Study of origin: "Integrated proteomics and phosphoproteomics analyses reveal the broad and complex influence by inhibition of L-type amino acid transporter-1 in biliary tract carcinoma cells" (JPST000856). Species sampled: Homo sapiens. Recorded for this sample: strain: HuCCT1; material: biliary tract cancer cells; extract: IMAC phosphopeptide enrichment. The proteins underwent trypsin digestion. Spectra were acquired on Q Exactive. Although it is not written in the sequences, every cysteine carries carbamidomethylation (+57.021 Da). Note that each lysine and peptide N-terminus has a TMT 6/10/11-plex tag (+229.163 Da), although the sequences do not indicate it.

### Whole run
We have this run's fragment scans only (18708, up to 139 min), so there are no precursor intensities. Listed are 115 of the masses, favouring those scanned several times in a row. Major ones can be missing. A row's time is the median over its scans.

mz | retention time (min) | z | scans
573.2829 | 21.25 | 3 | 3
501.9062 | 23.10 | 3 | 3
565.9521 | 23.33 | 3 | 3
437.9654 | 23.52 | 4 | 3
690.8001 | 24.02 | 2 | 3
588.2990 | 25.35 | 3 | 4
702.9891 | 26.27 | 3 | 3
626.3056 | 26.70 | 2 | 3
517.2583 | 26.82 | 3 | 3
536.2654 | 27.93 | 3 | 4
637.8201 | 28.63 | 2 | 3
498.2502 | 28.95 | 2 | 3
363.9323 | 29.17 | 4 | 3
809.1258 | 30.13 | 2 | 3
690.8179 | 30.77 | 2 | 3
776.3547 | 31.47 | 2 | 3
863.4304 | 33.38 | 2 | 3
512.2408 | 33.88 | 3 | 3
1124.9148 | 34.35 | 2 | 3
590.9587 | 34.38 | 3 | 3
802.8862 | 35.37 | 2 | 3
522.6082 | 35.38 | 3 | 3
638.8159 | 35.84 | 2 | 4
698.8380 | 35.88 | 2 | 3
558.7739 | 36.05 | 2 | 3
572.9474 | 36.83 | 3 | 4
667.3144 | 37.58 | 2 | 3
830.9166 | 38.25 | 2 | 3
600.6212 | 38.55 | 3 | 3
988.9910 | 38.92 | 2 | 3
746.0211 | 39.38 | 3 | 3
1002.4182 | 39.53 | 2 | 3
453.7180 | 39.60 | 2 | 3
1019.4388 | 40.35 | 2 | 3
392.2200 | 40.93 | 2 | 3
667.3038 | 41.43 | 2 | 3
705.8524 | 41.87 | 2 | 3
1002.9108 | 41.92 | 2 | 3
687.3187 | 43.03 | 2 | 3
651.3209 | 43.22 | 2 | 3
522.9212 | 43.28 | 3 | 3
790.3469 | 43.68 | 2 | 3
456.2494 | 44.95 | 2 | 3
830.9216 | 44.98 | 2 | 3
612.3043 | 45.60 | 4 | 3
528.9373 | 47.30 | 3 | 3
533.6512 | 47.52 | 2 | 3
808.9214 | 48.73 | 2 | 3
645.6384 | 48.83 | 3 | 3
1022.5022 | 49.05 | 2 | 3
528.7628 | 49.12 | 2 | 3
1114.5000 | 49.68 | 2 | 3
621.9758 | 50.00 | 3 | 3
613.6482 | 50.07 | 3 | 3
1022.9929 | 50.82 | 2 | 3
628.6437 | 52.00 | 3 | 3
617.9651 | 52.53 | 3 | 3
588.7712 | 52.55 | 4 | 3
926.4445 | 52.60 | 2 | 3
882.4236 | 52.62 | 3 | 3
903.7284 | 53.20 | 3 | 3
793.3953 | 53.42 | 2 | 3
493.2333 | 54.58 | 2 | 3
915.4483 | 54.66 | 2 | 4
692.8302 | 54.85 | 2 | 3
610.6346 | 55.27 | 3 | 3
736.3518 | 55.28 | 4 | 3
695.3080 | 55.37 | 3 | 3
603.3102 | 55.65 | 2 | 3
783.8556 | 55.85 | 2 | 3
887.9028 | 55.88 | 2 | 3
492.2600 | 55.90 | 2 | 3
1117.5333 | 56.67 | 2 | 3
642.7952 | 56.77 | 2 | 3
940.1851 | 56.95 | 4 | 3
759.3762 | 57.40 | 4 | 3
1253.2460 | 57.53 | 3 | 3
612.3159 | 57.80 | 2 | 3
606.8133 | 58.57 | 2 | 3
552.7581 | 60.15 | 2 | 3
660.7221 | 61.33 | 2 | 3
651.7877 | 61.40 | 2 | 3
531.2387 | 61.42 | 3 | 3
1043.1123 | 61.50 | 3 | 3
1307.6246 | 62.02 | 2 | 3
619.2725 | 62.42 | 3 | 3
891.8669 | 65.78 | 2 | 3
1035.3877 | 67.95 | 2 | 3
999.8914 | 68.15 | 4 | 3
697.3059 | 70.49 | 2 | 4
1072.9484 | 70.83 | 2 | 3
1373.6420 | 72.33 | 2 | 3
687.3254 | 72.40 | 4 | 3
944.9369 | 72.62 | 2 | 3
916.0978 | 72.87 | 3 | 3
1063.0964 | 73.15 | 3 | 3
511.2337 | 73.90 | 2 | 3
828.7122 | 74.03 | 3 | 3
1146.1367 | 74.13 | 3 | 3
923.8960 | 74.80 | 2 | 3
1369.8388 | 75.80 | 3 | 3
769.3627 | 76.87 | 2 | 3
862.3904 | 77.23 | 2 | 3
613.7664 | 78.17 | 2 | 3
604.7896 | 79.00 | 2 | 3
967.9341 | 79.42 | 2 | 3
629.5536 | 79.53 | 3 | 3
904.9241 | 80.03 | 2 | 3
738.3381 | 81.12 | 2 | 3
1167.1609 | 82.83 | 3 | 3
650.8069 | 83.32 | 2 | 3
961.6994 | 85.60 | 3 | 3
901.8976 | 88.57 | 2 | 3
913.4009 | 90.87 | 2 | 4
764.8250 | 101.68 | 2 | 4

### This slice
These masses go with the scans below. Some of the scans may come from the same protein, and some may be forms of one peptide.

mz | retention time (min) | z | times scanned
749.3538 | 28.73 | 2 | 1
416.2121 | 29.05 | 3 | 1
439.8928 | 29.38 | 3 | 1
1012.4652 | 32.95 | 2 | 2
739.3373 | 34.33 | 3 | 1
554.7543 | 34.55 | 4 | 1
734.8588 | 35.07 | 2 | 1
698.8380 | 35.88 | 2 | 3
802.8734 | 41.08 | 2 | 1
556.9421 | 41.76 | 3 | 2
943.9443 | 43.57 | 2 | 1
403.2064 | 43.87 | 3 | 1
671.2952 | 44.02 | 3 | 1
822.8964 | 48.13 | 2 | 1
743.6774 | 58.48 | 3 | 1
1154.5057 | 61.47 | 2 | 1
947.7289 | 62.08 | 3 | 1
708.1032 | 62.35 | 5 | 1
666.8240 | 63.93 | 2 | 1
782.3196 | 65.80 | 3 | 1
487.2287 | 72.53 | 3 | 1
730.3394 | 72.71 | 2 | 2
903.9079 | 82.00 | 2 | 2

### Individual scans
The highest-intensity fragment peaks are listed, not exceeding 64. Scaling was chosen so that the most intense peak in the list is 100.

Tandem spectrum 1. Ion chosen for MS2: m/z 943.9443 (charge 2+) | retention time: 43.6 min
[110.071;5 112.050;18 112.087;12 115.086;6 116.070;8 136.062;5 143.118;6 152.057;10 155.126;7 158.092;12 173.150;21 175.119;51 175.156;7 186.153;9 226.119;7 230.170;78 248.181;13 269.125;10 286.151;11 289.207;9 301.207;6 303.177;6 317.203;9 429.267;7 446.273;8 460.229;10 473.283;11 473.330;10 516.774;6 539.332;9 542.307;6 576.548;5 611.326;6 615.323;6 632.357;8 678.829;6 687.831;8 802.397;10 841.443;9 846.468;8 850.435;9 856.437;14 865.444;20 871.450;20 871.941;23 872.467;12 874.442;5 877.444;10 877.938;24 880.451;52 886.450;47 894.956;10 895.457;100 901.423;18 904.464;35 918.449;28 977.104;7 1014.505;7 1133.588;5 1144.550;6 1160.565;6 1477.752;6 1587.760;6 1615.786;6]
Annotated peaks: 112.087 = R-NH3 immonium, 158.092 = y1-NH3, 175.119 = y1, 230.170 = tag ion, 286.151 = y2-NH3, 289.207 = a1, 303.177 = y2, 317.203 = b1, 473.283 = y4, 542.307 = y5-H3PO4, 894.956 = prec-H3PO4^2+, 901.423 = b7-NH3, 918.449 = b7, 1014.505 = b8-NH3, 1160.565 = b9
Ranked matches:
1. SSGGREDLESS[Phospho]GLQR (85%)
2. SSGGREDLES[Phospho]SGLQR (15%)

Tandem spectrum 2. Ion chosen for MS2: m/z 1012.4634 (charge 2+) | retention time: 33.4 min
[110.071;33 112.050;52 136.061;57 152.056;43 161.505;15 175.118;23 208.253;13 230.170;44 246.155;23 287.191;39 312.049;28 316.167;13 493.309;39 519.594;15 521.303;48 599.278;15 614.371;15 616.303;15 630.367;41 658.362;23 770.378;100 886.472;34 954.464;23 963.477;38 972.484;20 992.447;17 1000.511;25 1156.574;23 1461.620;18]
Annotated peaks: 110.071 = H immonium, 175.118 = y1, 230.170 = tag ion, 246.155 = y2, 287.191 = b1, 493.309 = a3, 521.303 = b3, 599.278 = y6-NH3, 616.303 = y6, 630.367 = a4, 658.362 = b4, 770.378 = y8, 886.472 = b6, 963.477 = prec-H3PO4^2+, 1000.511 = b7, 1156.574 = b9-H3PO4
Ranked matches:
1. GPHHLDNSS[Phospho]PGPGSEAR (95%)

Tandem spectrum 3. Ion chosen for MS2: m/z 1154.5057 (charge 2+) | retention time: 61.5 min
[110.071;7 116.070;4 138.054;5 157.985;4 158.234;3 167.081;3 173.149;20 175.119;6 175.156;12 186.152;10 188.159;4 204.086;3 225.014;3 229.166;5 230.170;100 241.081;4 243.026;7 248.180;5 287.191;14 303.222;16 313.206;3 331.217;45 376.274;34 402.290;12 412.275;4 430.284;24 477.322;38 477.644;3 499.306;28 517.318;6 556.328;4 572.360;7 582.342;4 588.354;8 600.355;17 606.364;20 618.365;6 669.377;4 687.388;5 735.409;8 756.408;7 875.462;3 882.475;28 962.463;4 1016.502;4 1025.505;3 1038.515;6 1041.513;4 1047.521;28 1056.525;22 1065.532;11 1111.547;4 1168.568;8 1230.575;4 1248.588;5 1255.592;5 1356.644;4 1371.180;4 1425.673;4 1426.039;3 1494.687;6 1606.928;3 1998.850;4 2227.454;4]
Annotated peaks: 230.170 = tag ion, 303.222 = a1, 331.217 = b1, 376.274 = y1, 402.290 = a2, 412.275 = b2-H2O, 430.284 = b2, 477.322 = y2, 499.306 = b3-H2O, 517.318 = b3, 588.354 = y3-H2O, 600.355 = b4-H2O, 606.364 = y3, 618.365 = b4, 687.388 = b5-H3PO4, 735.409 = y4, 882.475 = y5, 1111.547 = y7, 1168.568 = y8, 1255.592 = y9, 1356.644 = y10, 1425.673 = y11-H3PO4
Ranked matches:
1. TVSTS[Phospho]S[Phospho]TSGNDFEETK (90%)

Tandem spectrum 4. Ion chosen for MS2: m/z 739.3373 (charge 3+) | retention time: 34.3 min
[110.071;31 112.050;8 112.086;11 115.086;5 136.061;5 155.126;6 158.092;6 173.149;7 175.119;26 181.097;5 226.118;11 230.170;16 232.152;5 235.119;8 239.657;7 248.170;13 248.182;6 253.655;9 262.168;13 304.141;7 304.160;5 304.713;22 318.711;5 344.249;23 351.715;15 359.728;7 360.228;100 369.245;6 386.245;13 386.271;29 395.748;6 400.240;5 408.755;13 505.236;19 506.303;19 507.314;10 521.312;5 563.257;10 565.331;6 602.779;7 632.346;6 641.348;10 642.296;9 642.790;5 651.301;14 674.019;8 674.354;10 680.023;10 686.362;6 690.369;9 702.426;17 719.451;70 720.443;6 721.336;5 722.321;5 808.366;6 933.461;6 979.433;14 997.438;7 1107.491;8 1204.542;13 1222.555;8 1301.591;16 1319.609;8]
Annotated peaks: 110.071 = H immonium, 112.086 = R-NH3 immonium, 158.092 = y1-NH3, 175.119 = y1, 226.118 = internal-PQ, 230.170 = tag ion, 235.119 = internal-PH, 253.655 = b2-NH3^2+, 262.168 = b2^2+, 304.160 = y2, 318.711 = b3^2+, 360.228 = b4-H3PO4^2+, 386.271 = b1, 408.755 = b5-H3PO4^2+, 505.236 = y4, 506.303 = b2-NH3, 521.312 = b7-H3PO4^2+, 602.779 = y11-H3PO4^2+, 642.296 = y5, 651.301 = y12-H3PO4^2+, 719.451 = b4-H3PO4, 721.336 = y6-H2O, 722.321 = y6-NH3, 808.366 = y7-H3PO4, 979.433 = y9-H3PO4, 1107.491 = y10-H3PO4, 1204.542 = y11-H3PO4, 1301.591 = y12-H3PO4
Ranked matches:
1. RHLT[Phospho]PPQGNS[Phospho]PHSNER (99%)

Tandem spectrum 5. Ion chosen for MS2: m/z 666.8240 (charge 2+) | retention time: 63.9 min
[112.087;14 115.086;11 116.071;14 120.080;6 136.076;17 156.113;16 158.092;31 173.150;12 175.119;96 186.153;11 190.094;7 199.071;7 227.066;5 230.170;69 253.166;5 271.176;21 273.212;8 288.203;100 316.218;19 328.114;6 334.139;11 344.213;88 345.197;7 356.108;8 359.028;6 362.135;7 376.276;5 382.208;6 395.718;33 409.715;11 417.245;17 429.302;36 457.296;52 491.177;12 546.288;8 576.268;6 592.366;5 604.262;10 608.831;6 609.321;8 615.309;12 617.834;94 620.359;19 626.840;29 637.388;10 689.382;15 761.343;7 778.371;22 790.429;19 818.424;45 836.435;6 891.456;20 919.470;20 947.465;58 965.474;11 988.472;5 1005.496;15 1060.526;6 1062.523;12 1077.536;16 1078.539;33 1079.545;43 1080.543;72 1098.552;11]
Annotated peaks: 112.087 = R-NH3 immonium, 136.076 = Y immonium, 158.092 = y1-NH3, 175.119 = y1, 230.170 = tag ion, 271.176 = y2-NH3, 288.203 = y2, 316.218 = a1, 344.213 = b1, 417.245 = y3, 429.302 = a2, 457.296 = b2, 546.288 = y4, 592.366 = a3, 615.309 = y5-H3PO4, 617.834 = prec-H3PO4^2+, 620.359 = b3, 689.382 = b4-H3PO4, 778.371 = y6-H3PO4, 818.424 = b5-H3PO4, 891.456 = y7-H3PO4, 947.465 = b6-H3PO4
Ranked matches:
1. NIYS[Phospho]EELR (99%)

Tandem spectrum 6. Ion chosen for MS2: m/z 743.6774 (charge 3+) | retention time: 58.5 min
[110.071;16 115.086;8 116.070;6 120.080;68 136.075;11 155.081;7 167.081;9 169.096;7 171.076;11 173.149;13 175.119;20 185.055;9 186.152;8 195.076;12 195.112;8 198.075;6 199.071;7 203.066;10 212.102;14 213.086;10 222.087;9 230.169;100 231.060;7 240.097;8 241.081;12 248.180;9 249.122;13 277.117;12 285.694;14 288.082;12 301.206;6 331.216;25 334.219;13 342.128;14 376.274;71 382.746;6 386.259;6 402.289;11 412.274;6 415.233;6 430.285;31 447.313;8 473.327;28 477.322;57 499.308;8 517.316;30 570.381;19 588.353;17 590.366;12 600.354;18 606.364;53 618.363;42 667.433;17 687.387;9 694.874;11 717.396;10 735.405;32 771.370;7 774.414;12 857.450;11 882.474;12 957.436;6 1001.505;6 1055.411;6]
Annotated peaks: 120.080 = F immonium, 230.169 = tag ion, 249.122 = internal-FE-CO, 277.117 = internal-FE, 331.216 = b1, 376.274 = y1, 402.289 = a2, 412.274 = b2-H2O, 430.285 = b2, 477.322 = y2, 499.308 = b3-H2O, 517.316 = b3, 588.353 = y3-H2O, 590.366 = a4, 600.354 = b4-H2O, 606.364 = y3, 618.363 = b4, 687.387 = b5-H2O, 717.396 = y4-H2O, 735.405 = y4, 774.414 = b6-H3PO4, 882.474 = y5
Ranked matches:
1. TVSTSS[Phospho]TSGNDFEETK with an M+1 precursor (30%)
2. TVSTS[Phospho]STSGNDFEETK with an M+1 precursor (30%)
3. TVSTSS[Phospho]TSGN[Deamidated]DFEETK (20%)
4. TVSTSSTS[Phospho]GNDFEETK with an M+1 precursor (10%)

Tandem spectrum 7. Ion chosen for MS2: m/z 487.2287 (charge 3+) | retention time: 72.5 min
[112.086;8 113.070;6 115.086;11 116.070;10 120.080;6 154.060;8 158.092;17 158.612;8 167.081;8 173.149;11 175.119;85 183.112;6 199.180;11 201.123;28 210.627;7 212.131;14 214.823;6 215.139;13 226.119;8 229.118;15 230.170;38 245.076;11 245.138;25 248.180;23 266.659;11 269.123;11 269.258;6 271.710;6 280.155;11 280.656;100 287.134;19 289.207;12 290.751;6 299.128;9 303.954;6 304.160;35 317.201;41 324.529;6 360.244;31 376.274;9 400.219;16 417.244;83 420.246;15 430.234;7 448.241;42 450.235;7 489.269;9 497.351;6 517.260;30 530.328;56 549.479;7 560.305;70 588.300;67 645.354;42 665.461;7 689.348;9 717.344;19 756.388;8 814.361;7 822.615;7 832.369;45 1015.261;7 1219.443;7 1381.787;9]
Annotated peaks: 112.086 = R-NH3 immonium, 158.092 = y1-NH3, 175.119 = y1, 201.123 = internal-DL-CO, 229.118 = internal-DL, 230.170 = tag ion, 245.076 = internal-ED, 287.134 = y2-NH3, 289.207 = a1, 304.160 = y2, 317.201 = b1, 400.219 = y3-NH3, 417.244 = y3, 420.246 = a2, 430.234 = b2-H2O, 448.241 = b2, 517.260 = b3-H3PO4, 530.328 = y4, 588.300 = b4-H3PO4, 645.354 = y5, 717.344 = b5-H3PO4, 756.388 = y6-H2O, 832.369 = b6-H3PO4
Ranked matches:
1. SMS[Phospho]AEDLLER (99%)

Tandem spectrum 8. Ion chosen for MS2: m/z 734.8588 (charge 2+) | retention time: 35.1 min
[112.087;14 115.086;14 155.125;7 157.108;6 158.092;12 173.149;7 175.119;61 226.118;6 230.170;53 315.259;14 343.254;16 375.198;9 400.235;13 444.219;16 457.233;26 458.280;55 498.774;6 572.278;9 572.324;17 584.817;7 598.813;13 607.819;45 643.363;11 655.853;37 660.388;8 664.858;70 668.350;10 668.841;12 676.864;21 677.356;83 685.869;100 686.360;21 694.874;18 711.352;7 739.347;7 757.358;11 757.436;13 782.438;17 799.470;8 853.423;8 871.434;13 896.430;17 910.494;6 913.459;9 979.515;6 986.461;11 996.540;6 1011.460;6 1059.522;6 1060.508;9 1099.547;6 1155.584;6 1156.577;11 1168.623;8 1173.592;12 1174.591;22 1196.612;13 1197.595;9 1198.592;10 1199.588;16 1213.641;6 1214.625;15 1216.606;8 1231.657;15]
Annotated peaks: 112.087 = R-NH3 immonium, 157.108 = y1-H2O, 158.092 = y1-NH3, 175.119 = y1, 230.170 = tag ion, 315.259 = a1, 343.254 = b1, 375.198 = y3, 400.235 = b5^2+, 444.219 = y4-H3PO4, 457.233 = y8-H3PO4^2+, 458.280 = b2, 498.774 = b7-H3PO4^2+, 572.278 = y5-H3PO4, 572.324 = b3, 598.813 = b9-H3PO4^2+, 643.363 = b4, 685.869 = prec-H3PO4^2+, 782.438 = b5-NH3, 910.494 = b6-NH3, 913.459 = y8-H3PO4, 996.540 = b7-H3PO4, 1196.612 = b9-H3PO4
Ranked matches:
1. LDNARQS[Phospho]AER (99%)

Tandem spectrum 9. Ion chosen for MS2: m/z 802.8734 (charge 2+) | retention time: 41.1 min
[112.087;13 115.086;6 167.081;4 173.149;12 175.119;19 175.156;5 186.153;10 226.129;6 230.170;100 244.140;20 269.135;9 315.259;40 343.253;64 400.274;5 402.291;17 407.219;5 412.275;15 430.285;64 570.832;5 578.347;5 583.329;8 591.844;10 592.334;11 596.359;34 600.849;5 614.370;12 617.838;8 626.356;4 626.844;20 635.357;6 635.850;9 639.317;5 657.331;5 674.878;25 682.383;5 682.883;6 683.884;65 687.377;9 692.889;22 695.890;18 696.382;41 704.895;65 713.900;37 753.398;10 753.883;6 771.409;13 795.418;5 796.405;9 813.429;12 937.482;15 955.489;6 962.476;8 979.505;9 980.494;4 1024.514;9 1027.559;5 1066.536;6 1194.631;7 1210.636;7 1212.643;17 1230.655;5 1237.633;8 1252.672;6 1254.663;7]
Annotated peaks: 112.087 = R-NH3 immonium, 175.119 = y1, 230.170 = tag ion, 244.140 = y2-H3PO4, 315.259 = a1, 343.253 = b1, 402.291 = a2, 407.219 = y7-H3PO4^2+, 412.275 = b2-H2O, 430.285 = b2, 583.329 = b9-H3PO4^2+, 596.359 = b4-H3PO4, 753.883 = prec-H3PO4^2+, 813.429 = y7-H3PO4
Ranked matches:
1. LSPS[Phospho]PTSQRS[Phospho]R (65%)
2. LSPSPTS[Phospho]QRS[Phospho]R (15%)
3. LSPSPT[Phospho]SQRS[Phospho]R (15%)

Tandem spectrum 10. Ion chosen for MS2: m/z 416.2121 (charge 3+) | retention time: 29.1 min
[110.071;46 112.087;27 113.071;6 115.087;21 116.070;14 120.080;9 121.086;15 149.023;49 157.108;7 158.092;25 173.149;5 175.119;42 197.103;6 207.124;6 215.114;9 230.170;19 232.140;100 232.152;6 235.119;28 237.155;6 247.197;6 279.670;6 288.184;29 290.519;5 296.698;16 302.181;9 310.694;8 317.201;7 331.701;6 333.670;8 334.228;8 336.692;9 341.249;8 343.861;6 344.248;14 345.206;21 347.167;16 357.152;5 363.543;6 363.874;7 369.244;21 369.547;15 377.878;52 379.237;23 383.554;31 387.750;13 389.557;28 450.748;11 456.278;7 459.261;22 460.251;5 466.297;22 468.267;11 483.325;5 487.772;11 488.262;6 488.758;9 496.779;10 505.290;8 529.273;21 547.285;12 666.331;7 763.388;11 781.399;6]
Annotated peaks: 110.071 = H immonium, 112.087 = R-NH3 immonium, 157.108 = y1-H2O, 158.092 = y1-NH3, 175.119 = y1, 207.124 = internal-PH-CO, 215.114 = y2-NH3, 230.170 = tag ion, 232.140 = y2, 235.119 = internal-PH, 302.181 = b3-NH3^2+, 310.694 = b3^2+, 333.670 = y6-H3PO4^2+, 345.206 = b4-H3PO4^2+, 347.167 = y3, 383.554 = prec-H3PO4^3+, 459.261 = b6-H3PO4^2+, 460.251 = y4, 466.297 = b2-NH3, 483.325 = b2, 487.772 = b7-H3PO4^2+, 529.273 = y5-H3PO4, 666.331 = y6-H3PO4, 763.388 = y7-H3PO4
Ranked matches:
1. RPHS[Phospho]IDGR (99%)

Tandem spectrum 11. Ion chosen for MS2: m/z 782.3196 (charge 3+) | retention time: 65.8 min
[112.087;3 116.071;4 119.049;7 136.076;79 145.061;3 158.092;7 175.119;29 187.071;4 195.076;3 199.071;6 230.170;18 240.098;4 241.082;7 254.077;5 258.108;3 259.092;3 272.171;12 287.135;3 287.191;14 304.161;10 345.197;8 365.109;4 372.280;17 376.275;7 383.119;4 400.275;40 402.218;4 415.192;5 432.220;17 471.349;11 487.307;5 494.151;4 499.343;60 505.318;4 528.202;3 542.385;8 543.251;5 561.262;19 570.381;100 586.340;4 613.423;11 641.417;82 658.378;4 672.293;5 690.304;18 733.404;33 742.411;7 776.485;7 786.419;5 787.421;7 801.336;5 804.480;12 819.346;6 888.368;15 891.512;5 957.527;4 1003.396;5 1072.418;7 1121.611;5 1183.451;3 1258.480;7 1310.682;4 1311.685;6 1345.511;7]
Annotated peaks: 112.087 = R-NH3 immonium, 136.076 = Y immonium, 145.061 = internal-SG, 158.092 = y1-NH3, 175.119 = y1, 187.071 = internal-GE, 230.170 = tag ion, 240.098 = internal-EQ-H2O, 241.082 = internal-EE-H2O, 258.108 = internal-EQ, 259.092 = internal-EE, 287.135 = y2-NH3, 287.191 = b1, 304.161 = y2, 372.280 = a2, 400.275 = b2, 415.192 = y3-NH3, 432.220 = y3, 471.349 = a3, 499.343 = b3, 542.385 = a4, 543.251 = y4-H2O, 561.262 = y4, 570.381 = b4, 613.423 = a5, 641.417 = b5, 672.293 = y5-H2O, 690.304 = y5, 776.485 = a6, 801.336 = y6-H2O, 804.480 = b6, 819.346 = y6, 888.368 = y7-H3PO4, 891.512 = b7, 1003.396 = y8-H3PO4
Ranked matches:
1. GLVAAYSGES[Phospho]DS[Phospho]EEEQER (95%)

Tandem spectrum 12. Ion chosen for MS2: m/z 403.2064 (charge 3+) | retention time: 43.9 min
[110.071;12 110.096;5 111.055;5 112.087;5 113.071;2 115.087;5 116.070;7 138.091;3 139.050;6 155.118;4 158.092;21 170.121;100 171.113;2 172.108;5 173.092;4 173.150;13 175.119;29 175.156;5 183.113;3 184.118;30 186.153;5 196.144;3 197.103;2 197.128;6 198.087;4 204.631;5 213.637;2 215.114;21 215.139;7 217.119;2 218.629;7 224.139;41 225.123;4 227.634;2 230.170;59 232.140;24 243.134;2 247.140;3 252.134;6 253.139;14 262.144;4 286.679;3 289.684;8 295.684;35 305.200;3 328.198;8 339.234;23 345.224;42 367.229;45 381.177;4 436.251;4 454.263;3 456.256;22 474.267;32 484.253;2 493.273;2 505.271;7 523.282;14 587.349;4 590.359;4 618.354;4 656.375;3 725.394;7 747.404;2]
Annotated peaks: 110.071 = H immonium, 112.087 = R-NH3 immonium, 158.092 = y1-NH3, 171.113 = internal-LG, 175.119 = y1, 184.118 = b1^2+, 215.114 = y2-NH3, 215.139 = internal-LE-CO, 218.629 = b2-H2O^2+, 225.123 = internal-LE-H2O, 227.634 = b2^2+, 230.170 = tag ion, 232.140 = y2, 243.134 = internal-LE, 262.144 = b3-H3PO4^2+, 328.198 = y3-NH3, 339.234 = a1, 345.224 = y3, 367.229 = b1, 436.251 = b2-H2O, 454.263 = b2, 456.256 = y4-H2O, 474.267 = y4, 523.282 = b3-H3PO4, 587.349 = y5, 656.375 = y6-H3PO4
Ranked matches:
1. HSS[Phospho]LELGR (90%)
2. HS[Phospho]SLELGR (5%)

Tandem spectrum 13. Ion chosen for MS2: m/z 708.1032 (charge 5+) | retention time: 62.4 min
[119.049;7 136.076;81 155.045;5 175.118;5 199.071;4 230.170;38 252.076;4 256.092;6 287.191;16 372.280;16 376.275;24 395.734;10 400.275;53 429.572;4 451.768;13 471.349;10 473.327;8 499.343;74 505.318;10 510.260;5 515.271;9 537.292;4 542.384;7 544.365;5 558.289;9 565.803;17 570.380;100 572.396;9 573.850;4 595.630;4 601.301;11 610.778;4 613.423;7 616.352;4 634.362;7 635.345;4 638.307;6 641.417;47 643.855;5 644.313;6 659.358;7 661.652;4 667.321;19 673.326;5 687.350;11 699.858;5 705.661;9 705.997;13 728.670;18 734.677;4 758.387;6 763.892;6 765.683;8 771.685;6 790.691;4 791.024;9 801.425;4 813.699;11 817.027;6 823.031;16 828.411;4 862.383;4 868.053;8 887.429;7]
Annotated peaks: 136.076 = Y immonium, 230.170 = tag ion, 287.191 = b1, 372.280 = a2, 376.275 = y1, 395.734 = y4^2+, 400.275 = b2, 429.572 = y9^3+, 471.349 = a3, 499.343 = b3, 505.318 = y2, 515.271 = y11^3+, 537.292 = y7^2+, 542.384 = a4, 558.289 = y12^3+, 565.803 = y8^2+, 570.380 = b4, 601.301 = y13^3+, 613.423 = a5, 616.352 = y3-H2O, 634.362 = y3, 635.345 = y9-NH3^2+, 641.417 = b5, 643.855 = y9^2+, 644.313 = y14^3+, 699.858 = y10-NH3^2+, 763.892 = y11-NH3^2+, 828.411 = y12-NH3^2+
Ranked matches:
1. GLVAAYS[Phospho]GES[Phospho]DS[Phospho]EEEQERGGPEREEK (45%)
2. GLVAAY[Phospho]S[Phospho]GES[Phospho]DSEEEQERGGPEREEK (20%)
3. GLVAAY[Phospho]S[Phospho]GESDS[Phospho]EEEQERGGPEREEK (20%)
4. GLVAAY[Phospho]SGES[Phospho]DS[Phospho]EEEQERGGPEREEK (5%)

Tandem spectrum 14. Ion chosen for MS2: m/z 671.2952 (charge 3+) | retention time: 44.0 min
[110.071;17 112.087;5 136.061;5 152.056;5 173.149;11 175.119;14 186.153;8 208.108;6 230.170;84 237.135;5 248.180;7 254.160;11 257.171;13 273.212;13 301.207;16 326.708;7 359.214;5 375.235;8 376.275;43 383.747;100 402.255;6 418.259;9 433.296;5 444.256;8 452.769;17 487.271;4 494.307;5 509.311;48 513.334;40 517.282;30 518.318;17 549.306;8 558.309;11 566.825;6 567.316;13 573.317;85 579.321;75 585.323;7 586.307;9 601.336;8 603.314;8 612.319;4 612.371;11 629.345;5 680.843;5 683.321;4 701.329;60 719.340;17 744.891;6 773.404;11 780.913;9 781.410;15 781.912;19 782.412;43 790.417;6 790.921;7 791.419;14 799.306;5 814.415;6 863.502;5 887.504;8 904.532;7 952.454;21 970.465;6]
Annotated peaks: -
Ranked matches: unidentified

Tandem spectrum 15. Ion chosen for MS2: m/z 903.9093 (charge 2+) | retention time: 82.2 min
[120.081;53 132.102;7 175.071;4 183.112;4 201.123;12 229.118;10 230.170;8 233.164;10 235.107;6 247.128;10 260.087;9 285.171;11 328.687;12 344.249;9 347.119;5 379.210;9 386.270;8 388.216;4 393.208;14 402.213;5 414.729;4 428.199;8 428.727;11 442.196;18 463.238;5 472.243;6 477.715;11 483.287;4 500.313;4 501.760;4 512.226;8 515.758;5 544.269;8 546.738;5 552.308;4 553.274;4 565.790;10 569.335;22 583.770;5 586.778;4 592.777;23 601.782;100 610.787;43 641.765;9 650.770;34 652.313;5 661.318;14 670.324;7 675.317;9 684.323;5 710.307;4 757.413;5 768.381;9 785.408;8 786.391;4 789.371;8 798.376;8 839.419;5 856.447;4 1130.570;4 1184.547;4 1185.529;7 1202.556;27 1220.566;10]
Annotated peaks: 120.081 = F immonium, 132.102 = y1, 175.071 = internal-SS, 229.118 = y2-H2O, 230.170 = tag ion, 247.128 = y2, 260.087 = internal-SGD, 347.119 = internal-SSGD, 386.270 = b1, 472.243 = b7-H3PO4^2+, 483.287 = b2-NH3, 500.313 = b2, 512.226 = b7-H2O^2+, 515.758 = b8-H3PO4^2+, 544.269 = b9-H3PO4^2+, 569.335 = b3-H3PO4, 601.782 = b10-H3PO4^2+, 641.765 = b10-H2O^2+, 650.770 = b10^2+, 661.318 = y6-H2O, 675.317 = b11-H3PO4^2+, 785.408 = b5-H3PO4, 789.371 = b13-H3PO4^2+, 856.447 = b6-H3PO4, 1202.556 = b10-H3PO4
Ranked matches:
1. RNS[Phospho]SEASSGDFLDL (95%)

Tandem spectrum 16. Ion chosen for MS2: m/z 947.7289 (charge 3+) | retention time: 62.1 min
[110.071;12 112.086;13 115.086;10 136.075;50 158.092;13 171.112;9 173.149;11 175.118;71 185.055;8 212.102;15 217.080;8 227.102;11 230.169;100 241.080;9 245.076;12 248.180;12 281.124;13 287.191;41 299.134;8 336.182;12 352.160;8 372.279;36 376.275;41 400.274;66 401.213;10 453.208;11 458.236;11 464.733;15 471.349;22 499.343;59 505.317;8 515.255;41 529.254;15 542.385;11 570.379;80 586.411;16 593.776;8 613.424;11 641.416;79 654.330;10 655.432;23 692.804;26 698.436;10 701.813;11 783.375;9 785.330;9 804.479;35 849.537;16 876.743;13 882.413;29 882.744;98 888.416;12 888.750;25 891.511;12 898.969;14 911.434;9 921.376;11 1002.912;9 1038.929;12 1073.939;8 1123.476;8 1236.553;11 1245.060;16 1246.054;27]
Against scan 11, the neutral mass is about 496.23 Da heavier. The peaks in common include that scan's b1, b2, b3, b4, b5, b6, b7 and y1.
Annotated peaks: 112.086 = R-NH3 immonium, 136.075 = Y immonium, 158.092 = y1-NH3, 171.112 = internal-VA, 175.118 = y1, 212.102 = internal-GGP, 227.102 = internal-PE, 230.169 = tag ion, 287.191 = b1, 336.182 = y6^2+, 372.279 = a2, 400.274 = b2, 401.213 = y3, 458.236 = y4, 464.733 = y8^2+, 471.349 = a3, 499.343 = b3, 515.255 = y5, 529.254 = y9^2+, 542.385 = a4, 570.379 = b4, 593.776 = y10^2+, 613.424 = a5, 641.416 = b5, 654.330 = y6-NH3, 692.804 = y12-H3PO4^2+, 783.375 = y7-NH3, 804.479 = b6, 891.511 = b7, 911.434 = y8-NH3
Ranked matches:
1. GLVAAYSGES[Phospho]DS[Phospho]EEEQERGGPER (80%)
2. GLVAAYS[Phospho]GESDS[Phospho]EEEQERGGPER (10%)
3. GLVAAYS[Phospho]GES[Phospho]DSEEEQERGGPER (5%)

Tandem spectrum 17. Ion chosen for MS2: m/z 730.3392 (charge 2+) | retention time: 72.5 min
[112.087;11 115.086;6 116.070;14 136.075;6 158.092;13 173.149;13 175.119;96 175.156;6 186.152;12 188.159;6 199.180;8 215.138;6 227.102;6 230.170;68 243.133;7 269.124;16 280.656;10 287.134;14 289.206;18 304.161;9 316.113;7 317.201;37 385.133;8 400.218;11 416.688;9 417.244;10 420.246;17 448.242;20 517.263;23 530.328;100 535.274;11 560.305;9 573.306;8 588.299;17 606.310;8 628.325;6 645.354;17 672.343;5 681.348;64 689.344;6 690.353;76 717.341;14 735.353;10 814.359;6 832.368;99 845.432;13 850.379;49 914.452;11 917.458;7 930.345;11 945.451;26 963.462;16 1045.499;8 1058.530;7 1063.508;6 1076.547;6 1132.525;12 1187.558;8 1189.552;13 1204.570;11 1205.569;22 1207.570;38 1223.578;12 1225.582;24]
The same neutral mass as scan 7, in a different charge state and at about the same time. Shared peaks include that scan's b1, b2, y1, y2, y3, y4 and y5.
Annotated peaks: 112.087 = R-NH3 immonium, 158.092 = y1-NH3, 175.119 = y1, 215.138 = internal-LE-CO, 230.170 = tag ion, 243.133 = internal-LE, 287.134 = y2-NH3, 289.206 = a1, 304.161 = y2, 316.113 = internal-AED, 317.201 = b1, 400.218 = y3-NH3, 417.244 = y3, 420.246 = a2, 448.242 = b2, 517.263 = b3-H3PO4, 530.328 = y4, 588.299 = b4-H3PO4, 628.325 = y5-NH3, 645.354 = y5, 681.348 = prec-H3PO4^2+, 717.341 = b5-H3PO4, 832.368 = b6-H3PO4, 845.432 = y7, 914.452 = y8-H3PO4, 930.345 = b6, 945.451 = b7-H3PO4, 1045.499 = y9-H3PO4, 1058.530 = b8-H3PO4
Ranked matches:
1. SMS[Phospho]AEDLLER (99%)

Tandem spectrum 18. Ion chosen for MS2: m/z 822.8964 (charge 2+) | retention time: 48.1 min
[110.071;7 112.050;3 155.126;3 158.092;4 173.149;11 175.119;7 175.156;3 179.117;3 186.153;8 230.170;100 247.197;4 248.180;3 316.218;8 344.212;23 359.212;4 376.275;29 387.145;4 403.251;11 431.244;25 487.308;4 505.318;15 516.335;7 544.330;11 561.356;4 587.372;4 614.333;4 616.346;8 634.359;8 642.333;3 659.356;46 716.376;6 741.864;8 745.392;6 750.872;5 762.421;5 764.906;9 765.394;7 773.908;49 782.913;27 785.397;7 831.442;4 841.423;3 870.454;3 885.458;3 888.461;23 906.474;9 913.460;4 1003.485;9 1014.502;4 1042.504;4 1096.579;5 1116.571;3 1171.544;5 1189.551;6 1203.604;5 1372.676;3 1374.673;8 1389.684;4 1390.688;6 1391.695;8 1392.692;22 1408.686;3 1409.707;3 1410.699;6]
Annotated peaks: 230.170 = tag ion, 316.218 = a1, 344.212 = b1, 376.275 = y1, 403.251 = a2, 431.244 = b2, 487.308 = y2-H2O, 505.318 = y2, 516.335 = a3, 544.330 = b3, 616.346 = y3-H2O, 634.359 = y3, 642.333 = b4-NH3, 659.356 = b4, 716.376 = b5, 745.392 = y4-NH3, 762.421 = y4, 773.908 = prec-H3PO4^2+, 785.397 = b6-H3PO4, 831.442 = y5-H3PO4, 888.461 = y6-H3PO4, 913.460 = b7-H3PO4, 1003.485 = y7-H3PO4, 1042.504 = b8-H3PO4, 1116.571 = y8-H3PO4, 1171.544 = b9-H3PO4, 1203.604 = y9-H3PO4
Ranked matches:
1. NSLDGS[Phospho]QEEK (99%)

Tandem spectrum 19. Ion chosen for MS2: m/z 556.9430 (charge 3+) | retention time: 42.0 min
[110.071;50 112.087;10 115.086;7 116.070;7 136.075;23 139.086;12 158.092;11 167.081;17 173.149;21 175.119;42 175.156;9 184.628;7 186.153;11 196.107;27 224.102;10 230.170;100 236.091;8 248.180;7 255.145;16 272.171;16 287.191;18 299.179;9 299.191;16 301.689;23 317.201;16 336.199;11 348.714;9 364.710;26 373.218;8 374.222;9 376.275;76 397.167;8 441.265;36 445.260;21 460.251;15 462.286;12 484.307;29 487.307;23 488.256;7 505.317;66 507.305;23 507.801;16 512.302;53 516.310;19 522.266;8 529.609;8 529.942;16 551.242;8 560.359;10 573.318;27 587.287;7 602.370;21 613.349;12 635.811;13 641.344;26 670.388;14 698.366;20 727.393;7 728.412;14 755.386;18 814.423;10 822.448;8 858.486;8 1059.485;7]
Annotated peaks: 112.087 = R-NH3 immonium, 158.092 = y1-NH3, 175.119 = y1, 230.170 = tag ion, 317.201 = b1, 373.218 = y3, 374.222 = b2, 445.260 = b3, 460.251 = y4, 573.318 = b4, 670.388 = y6
Ranked matches:
1. SGAQASST[Phospho]PLSPTR (45%)
2. SGAQAS[Phospho]STPLSPTR (25%)
3. SGAQASS[Phospho]TPLSPTR (15%)

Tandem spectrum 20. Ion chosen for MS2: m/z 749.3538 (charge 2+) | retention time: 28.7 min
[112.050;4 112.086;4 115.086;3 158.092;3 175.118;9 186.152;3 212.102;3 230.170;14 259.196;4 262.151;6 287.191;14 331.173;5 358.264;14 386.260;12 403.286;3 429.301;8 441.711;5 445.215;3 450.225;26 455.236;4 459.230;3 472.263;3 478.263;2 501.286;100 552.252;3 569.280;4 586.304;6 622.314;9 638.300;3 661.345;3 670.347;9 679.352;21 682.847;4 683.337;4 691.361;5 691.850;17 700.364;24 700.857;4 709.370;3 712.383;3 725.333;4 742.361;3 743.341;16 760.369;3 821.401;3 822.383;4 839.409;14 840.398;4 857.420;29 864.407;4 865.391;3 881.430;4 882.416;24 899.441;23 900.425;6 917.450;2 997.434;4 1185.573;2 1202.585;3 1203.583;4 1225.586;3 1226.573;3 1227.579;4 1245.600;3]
Annotated peaks: 112.086 = R-NH3 immonium, 158.092 = y1-NH3, 175.118 = y1, 212.102 = internal-PN, 230.170 = tag ion, 259.196 = a1, 262.151 = y2, 287.191 = b1, 331.173 = y3-H3PO4, 358.264 = a2, 386.260 = b2, 445.215 = y4-H3PO4, 450.225 = y8-H3PO4^2+, 455.236 = internal-PNSR, 478.263 = b7^2+, 501.286 = b3, 569.280 = internal-PNSRN, 700.364 = prec-H3PO4^2+, 712.383 = b5, 899.441 = y8-H3PO4
Ranked matches:
1. GVDPNSRNS[Phospho]SR (90%)
2. GVDPNSRNSS[Phospho]R (5%)

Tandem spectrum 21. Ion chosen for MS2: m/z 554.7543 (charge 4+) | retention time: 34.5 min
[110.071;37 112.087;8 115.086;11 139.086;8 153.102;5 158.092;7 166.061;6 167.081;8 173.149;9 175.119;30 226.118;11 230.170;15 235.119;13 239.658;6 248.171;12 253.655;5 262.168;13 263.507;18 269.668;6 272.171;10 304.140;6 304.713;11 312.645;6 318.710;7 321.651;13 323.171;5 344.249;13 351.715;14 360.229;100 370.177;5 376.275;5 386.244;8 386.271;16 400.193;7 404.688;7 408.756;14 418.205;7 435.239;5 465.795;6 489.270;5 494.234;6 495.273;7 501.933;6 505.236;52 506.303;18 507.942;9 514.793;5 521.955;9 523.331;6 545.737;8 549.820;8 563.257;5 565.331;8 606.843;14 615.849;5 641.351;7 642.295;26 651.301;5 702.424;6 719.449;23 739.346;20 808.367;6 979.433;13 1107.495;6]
Same neutral mass as scan 4, in a different charge state and at about the same time. Recurring here: that scan's b1, b2^2+, b3^2+, y1, y4 and y5.
Annotated peaks: 110.071 = H immonium, 112.087 = R-NH3 immonium, 158.092 = y1-NH3, 175.119 = y1, 226.118 = internal-PQ, 230.170 = tag ion, 235.119 = internal-PH, 253.655 = b2-NH3^2+, 262.168 = b2^2+, 312.645 = y5-H2O^2+, 318.710 = b3^2+, 321.651 = y5^2+, 323.171 = internal-PPQ, 360.229 = b4-H3PO4^2+, 370.177 = y6^2+, 386.271 = b1, 400.193 = y3-H2O, 404.688 = y7-H3PO4^2+, 408.756 = b5-H3PO4^2+, 418.205 = y3, 494.234 = internal-PPQGN, 505.236 = y4, 506.303 = b2-NH3, 523.331 = b2, 549.820 = b8-H3PO4^2+, 606.843 = b9-H3PO4^2+, 642.295 = y5, 651.301 = y12-H3PO4^2+, 719.449 = b4-H3PO4, 739.346 = y6, 808.367 = y7-H3PO4, 979.433 = y9-H3PO4, 1107.495 = y10-H3PO4
Ranked matches:
1. RHLT[Phospho]PPQGNS[Phospho]PHSNER (99%)

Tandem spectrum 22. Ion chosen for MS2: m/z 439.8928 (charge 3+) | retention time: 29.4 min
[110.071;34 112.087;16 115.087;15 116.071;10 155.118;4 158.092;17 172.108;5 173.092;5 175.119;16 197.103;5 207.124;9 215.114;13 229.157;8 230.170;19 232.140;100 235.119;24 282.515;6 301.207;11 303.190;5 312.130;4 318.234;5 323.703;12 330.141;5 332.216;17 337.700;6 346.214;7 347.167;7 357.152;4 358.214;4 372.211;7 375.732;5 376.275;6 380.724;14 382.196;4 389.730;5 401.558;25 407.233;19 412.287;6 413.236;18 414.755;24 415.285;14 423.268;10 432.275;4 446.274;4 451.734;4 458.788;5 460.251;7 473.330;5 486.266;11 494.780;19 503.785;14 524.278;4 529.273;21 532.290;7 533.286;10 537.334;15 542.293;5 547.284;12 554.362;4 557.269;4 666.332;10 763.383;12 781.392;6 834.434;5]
Relative to scan 10, this peptide measures about 71.04 Da heavier. Recurring here: scan 10's y1, y2, y3 and y4. Shifted by that mass, divided by the ion's charge: scan 10's b2 to 554.362 (b3 here), b3^2+ to 346.214 (b4^2+ here).
Annotated peaks: 110.071 = H immonium, 112.087 = R-NH3 immonium, 158.092 = y1-NH3, 175.119 = y1, 207.124 = internal-PH-CO, 215.114 = y2-NH3, 229.157 = b2^2+, 230.170 = tag ion, 232.140 = y2, 235.119 = internal-PH, 301.207 = b1, 330.141 = y3-NH3, 337.700 = b4-NH3^2+, 346.214 = b4^2+, 347.167 = y3, 380.724 = b5-H3PO4^2+, 382.196 = y7-H3PO4^2+, 407.233 = prec-H3PO4^3+, 460.251 = y4, 494.780 = b7-H3PO4^2+, 529.273 = y5-H3PO4, 537.334 = b3-NH3, 554.362 = b3, 666.332 = y6-H3PO4, 763.383 = y7-H3PO4
Ranked matches:
1. ARPHS[Phospho]IDGR (99%)

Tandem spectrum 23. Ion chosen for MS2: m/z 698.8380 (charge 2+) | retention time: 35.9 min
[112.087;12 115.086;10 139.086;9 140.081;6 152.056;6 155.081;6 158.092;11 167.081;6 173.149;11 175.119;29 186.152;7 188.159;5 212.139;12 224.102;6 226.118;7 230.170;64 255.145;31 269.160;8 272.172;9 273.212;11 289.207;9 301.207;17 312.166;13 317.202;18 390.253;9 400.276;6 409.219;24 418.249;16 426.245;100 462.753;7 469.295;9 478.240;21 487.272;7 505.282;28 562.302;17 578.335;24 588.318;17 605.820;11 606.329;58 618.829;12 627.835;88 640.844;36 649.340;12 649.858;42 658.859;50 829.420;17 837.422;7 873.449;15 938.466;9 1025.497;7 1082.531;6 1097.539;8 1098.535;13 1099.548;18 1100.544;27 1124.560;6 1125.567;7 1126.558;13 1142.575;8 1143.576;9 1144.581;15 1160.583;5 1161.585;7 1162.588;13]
Annotated peaks: 112.087 = R-NH3 immonium, 158.092 = y1-NH3, 175.119 = y1, 230.170 = tag ion, 255.145 = y2-NH3, 272.172 = y2, 289.207 = a1, 312.166 = y3-NH3, 317.202 = b1, 390.253 = a2, 409.219 = y4-NH3, 418.249 = b2, 426.245 = y4, 487.272 = b3-H2O, 505.282 = b3, 578.335 = a4, 588.318 = b4-H2O, 606.329 = b4, 873.449 = b7-H3PO4
Ranked matches:
1. STSTPTS[Phospho]PGPR (85%)
2. STSTPT[Phospho]SPGPR (15%)

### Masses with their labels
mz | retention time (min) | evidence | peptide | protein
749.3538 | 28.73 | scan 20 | GVDPNSRNS[Phospho]SR (site uncertain) | JPT1
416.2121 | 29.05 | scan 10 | RPHS[Phospho]IDGR | HNRNPA2B1
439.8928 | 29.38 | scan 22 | ARPHS[Phospho]IDGR | HNRNPA2B1
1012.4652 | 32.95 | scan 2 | GPHHLDNSS[Phospho]PGPGSEAR | ATXN2L
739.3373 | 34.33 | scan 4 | RHLT[Phospho]PPQGNS[Phospho]PHSNER | SHROOM3
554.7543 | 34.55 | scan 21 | RHLT[Phospho]PPQGNS[Phospho]PHSNER | SHROOM3
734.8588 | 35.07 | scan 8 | LDNARQS[Phospho]AER | LMNA
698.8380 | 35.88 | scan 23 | STSTPTS[Phospho]PGPR (site uncertain) | ATXN2L
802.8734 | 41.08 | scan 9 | LSPS[Phospho]PTSQRS[Phospho]R (site uncertain) | LMNA
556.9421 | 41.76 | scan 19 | SGAQASST[Phospho]PLSPTR (site uncertain) | LMNA
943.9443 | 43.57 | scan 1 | SSGGREDLESS[Phospho]GLQR (site uncertain) | JPT1
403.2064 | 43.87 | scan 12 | HSS[Phospho]LELGR (site uncertain) | SHROOM3
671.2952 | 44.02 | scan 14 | unknown | -
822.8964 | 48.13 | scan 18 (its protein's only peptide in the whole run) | NSLDGS[Phospho]QEEK | CHD7 (rests on one peptide)
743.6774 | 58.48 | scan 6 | TVSTSS[Phospho]TSGNDFEETK with an M+1 precursor (modification uncertain) | SHROOM3
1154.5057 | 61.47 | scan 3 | TVSTS[Phospho]S[Phospho]TSGNDFEETK | SHROOM3
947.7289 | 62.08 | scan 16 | GLVAAYSGES[Phospho]DS[Phospho]EEEQERGGPER (site uncertain) | RBM10
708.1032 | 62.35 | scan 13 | GLVAAYS[Phospho]GES[Phospho]DS[Phospho]EEEQERGGPEREEK (site uncertain) | RBM10
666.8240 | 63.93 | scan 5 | NIYS[Phospho]EELR | LMNA
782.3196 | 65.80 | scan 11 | GLVAAYSGES[Phospho]DS[Phospho]EEEQER | RBM10
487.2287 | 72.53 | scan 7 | SMS[Phospho]AEDLLER | SHROOM3
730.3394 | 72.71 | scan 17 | SMS[Phospho]AEDLLER | SHROOM3
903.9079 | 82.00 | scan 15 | RNS[Phospho]SEASSGDFLDL | JPT1

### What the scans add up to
- Scans 1, 15 and 20: 3 peptides of Jupiter microtubule associated homolog 1 (JPT1, Q9UK76). These scans cover residues 9-19 and 70-98 of its 154 residues.
- Scans 2 and 23: 2 peptides of Ataxin-2-like protein (ATXN2L, Q8WWM7). These scans cover residues 383-399 and 678-688 of its 1075 residues.
- Scans 3, 4, 6, 7, 12, 17 and 21: 4 peptides of Protein Shroom3 (SHROOM3, Q8TF72). These scans cover residues 573-588, 675-682, 814-829 and 1219-1228 of its 1996 residues.
- Scans 5, 8, 9 and 19: 4 peptides of Prelamin-A/C (LMNA, P02545). These scans cover residues 12-25, 209-216, 271-280 and 389-399 of its 664 residues.
- Scans 10 and 22: 2 peptides of Heterogeneous nuclear ribonucleoproteins A2/B1 (HNRNPA2B1, P22626). These scans cover residues 81-89 of its 353 residues.
- Scans 11, 13 and 16: 3 peptides of RNA-binding protein 10 (RBM10, P98175). These scans cover residues 727-752 of its 930 residues.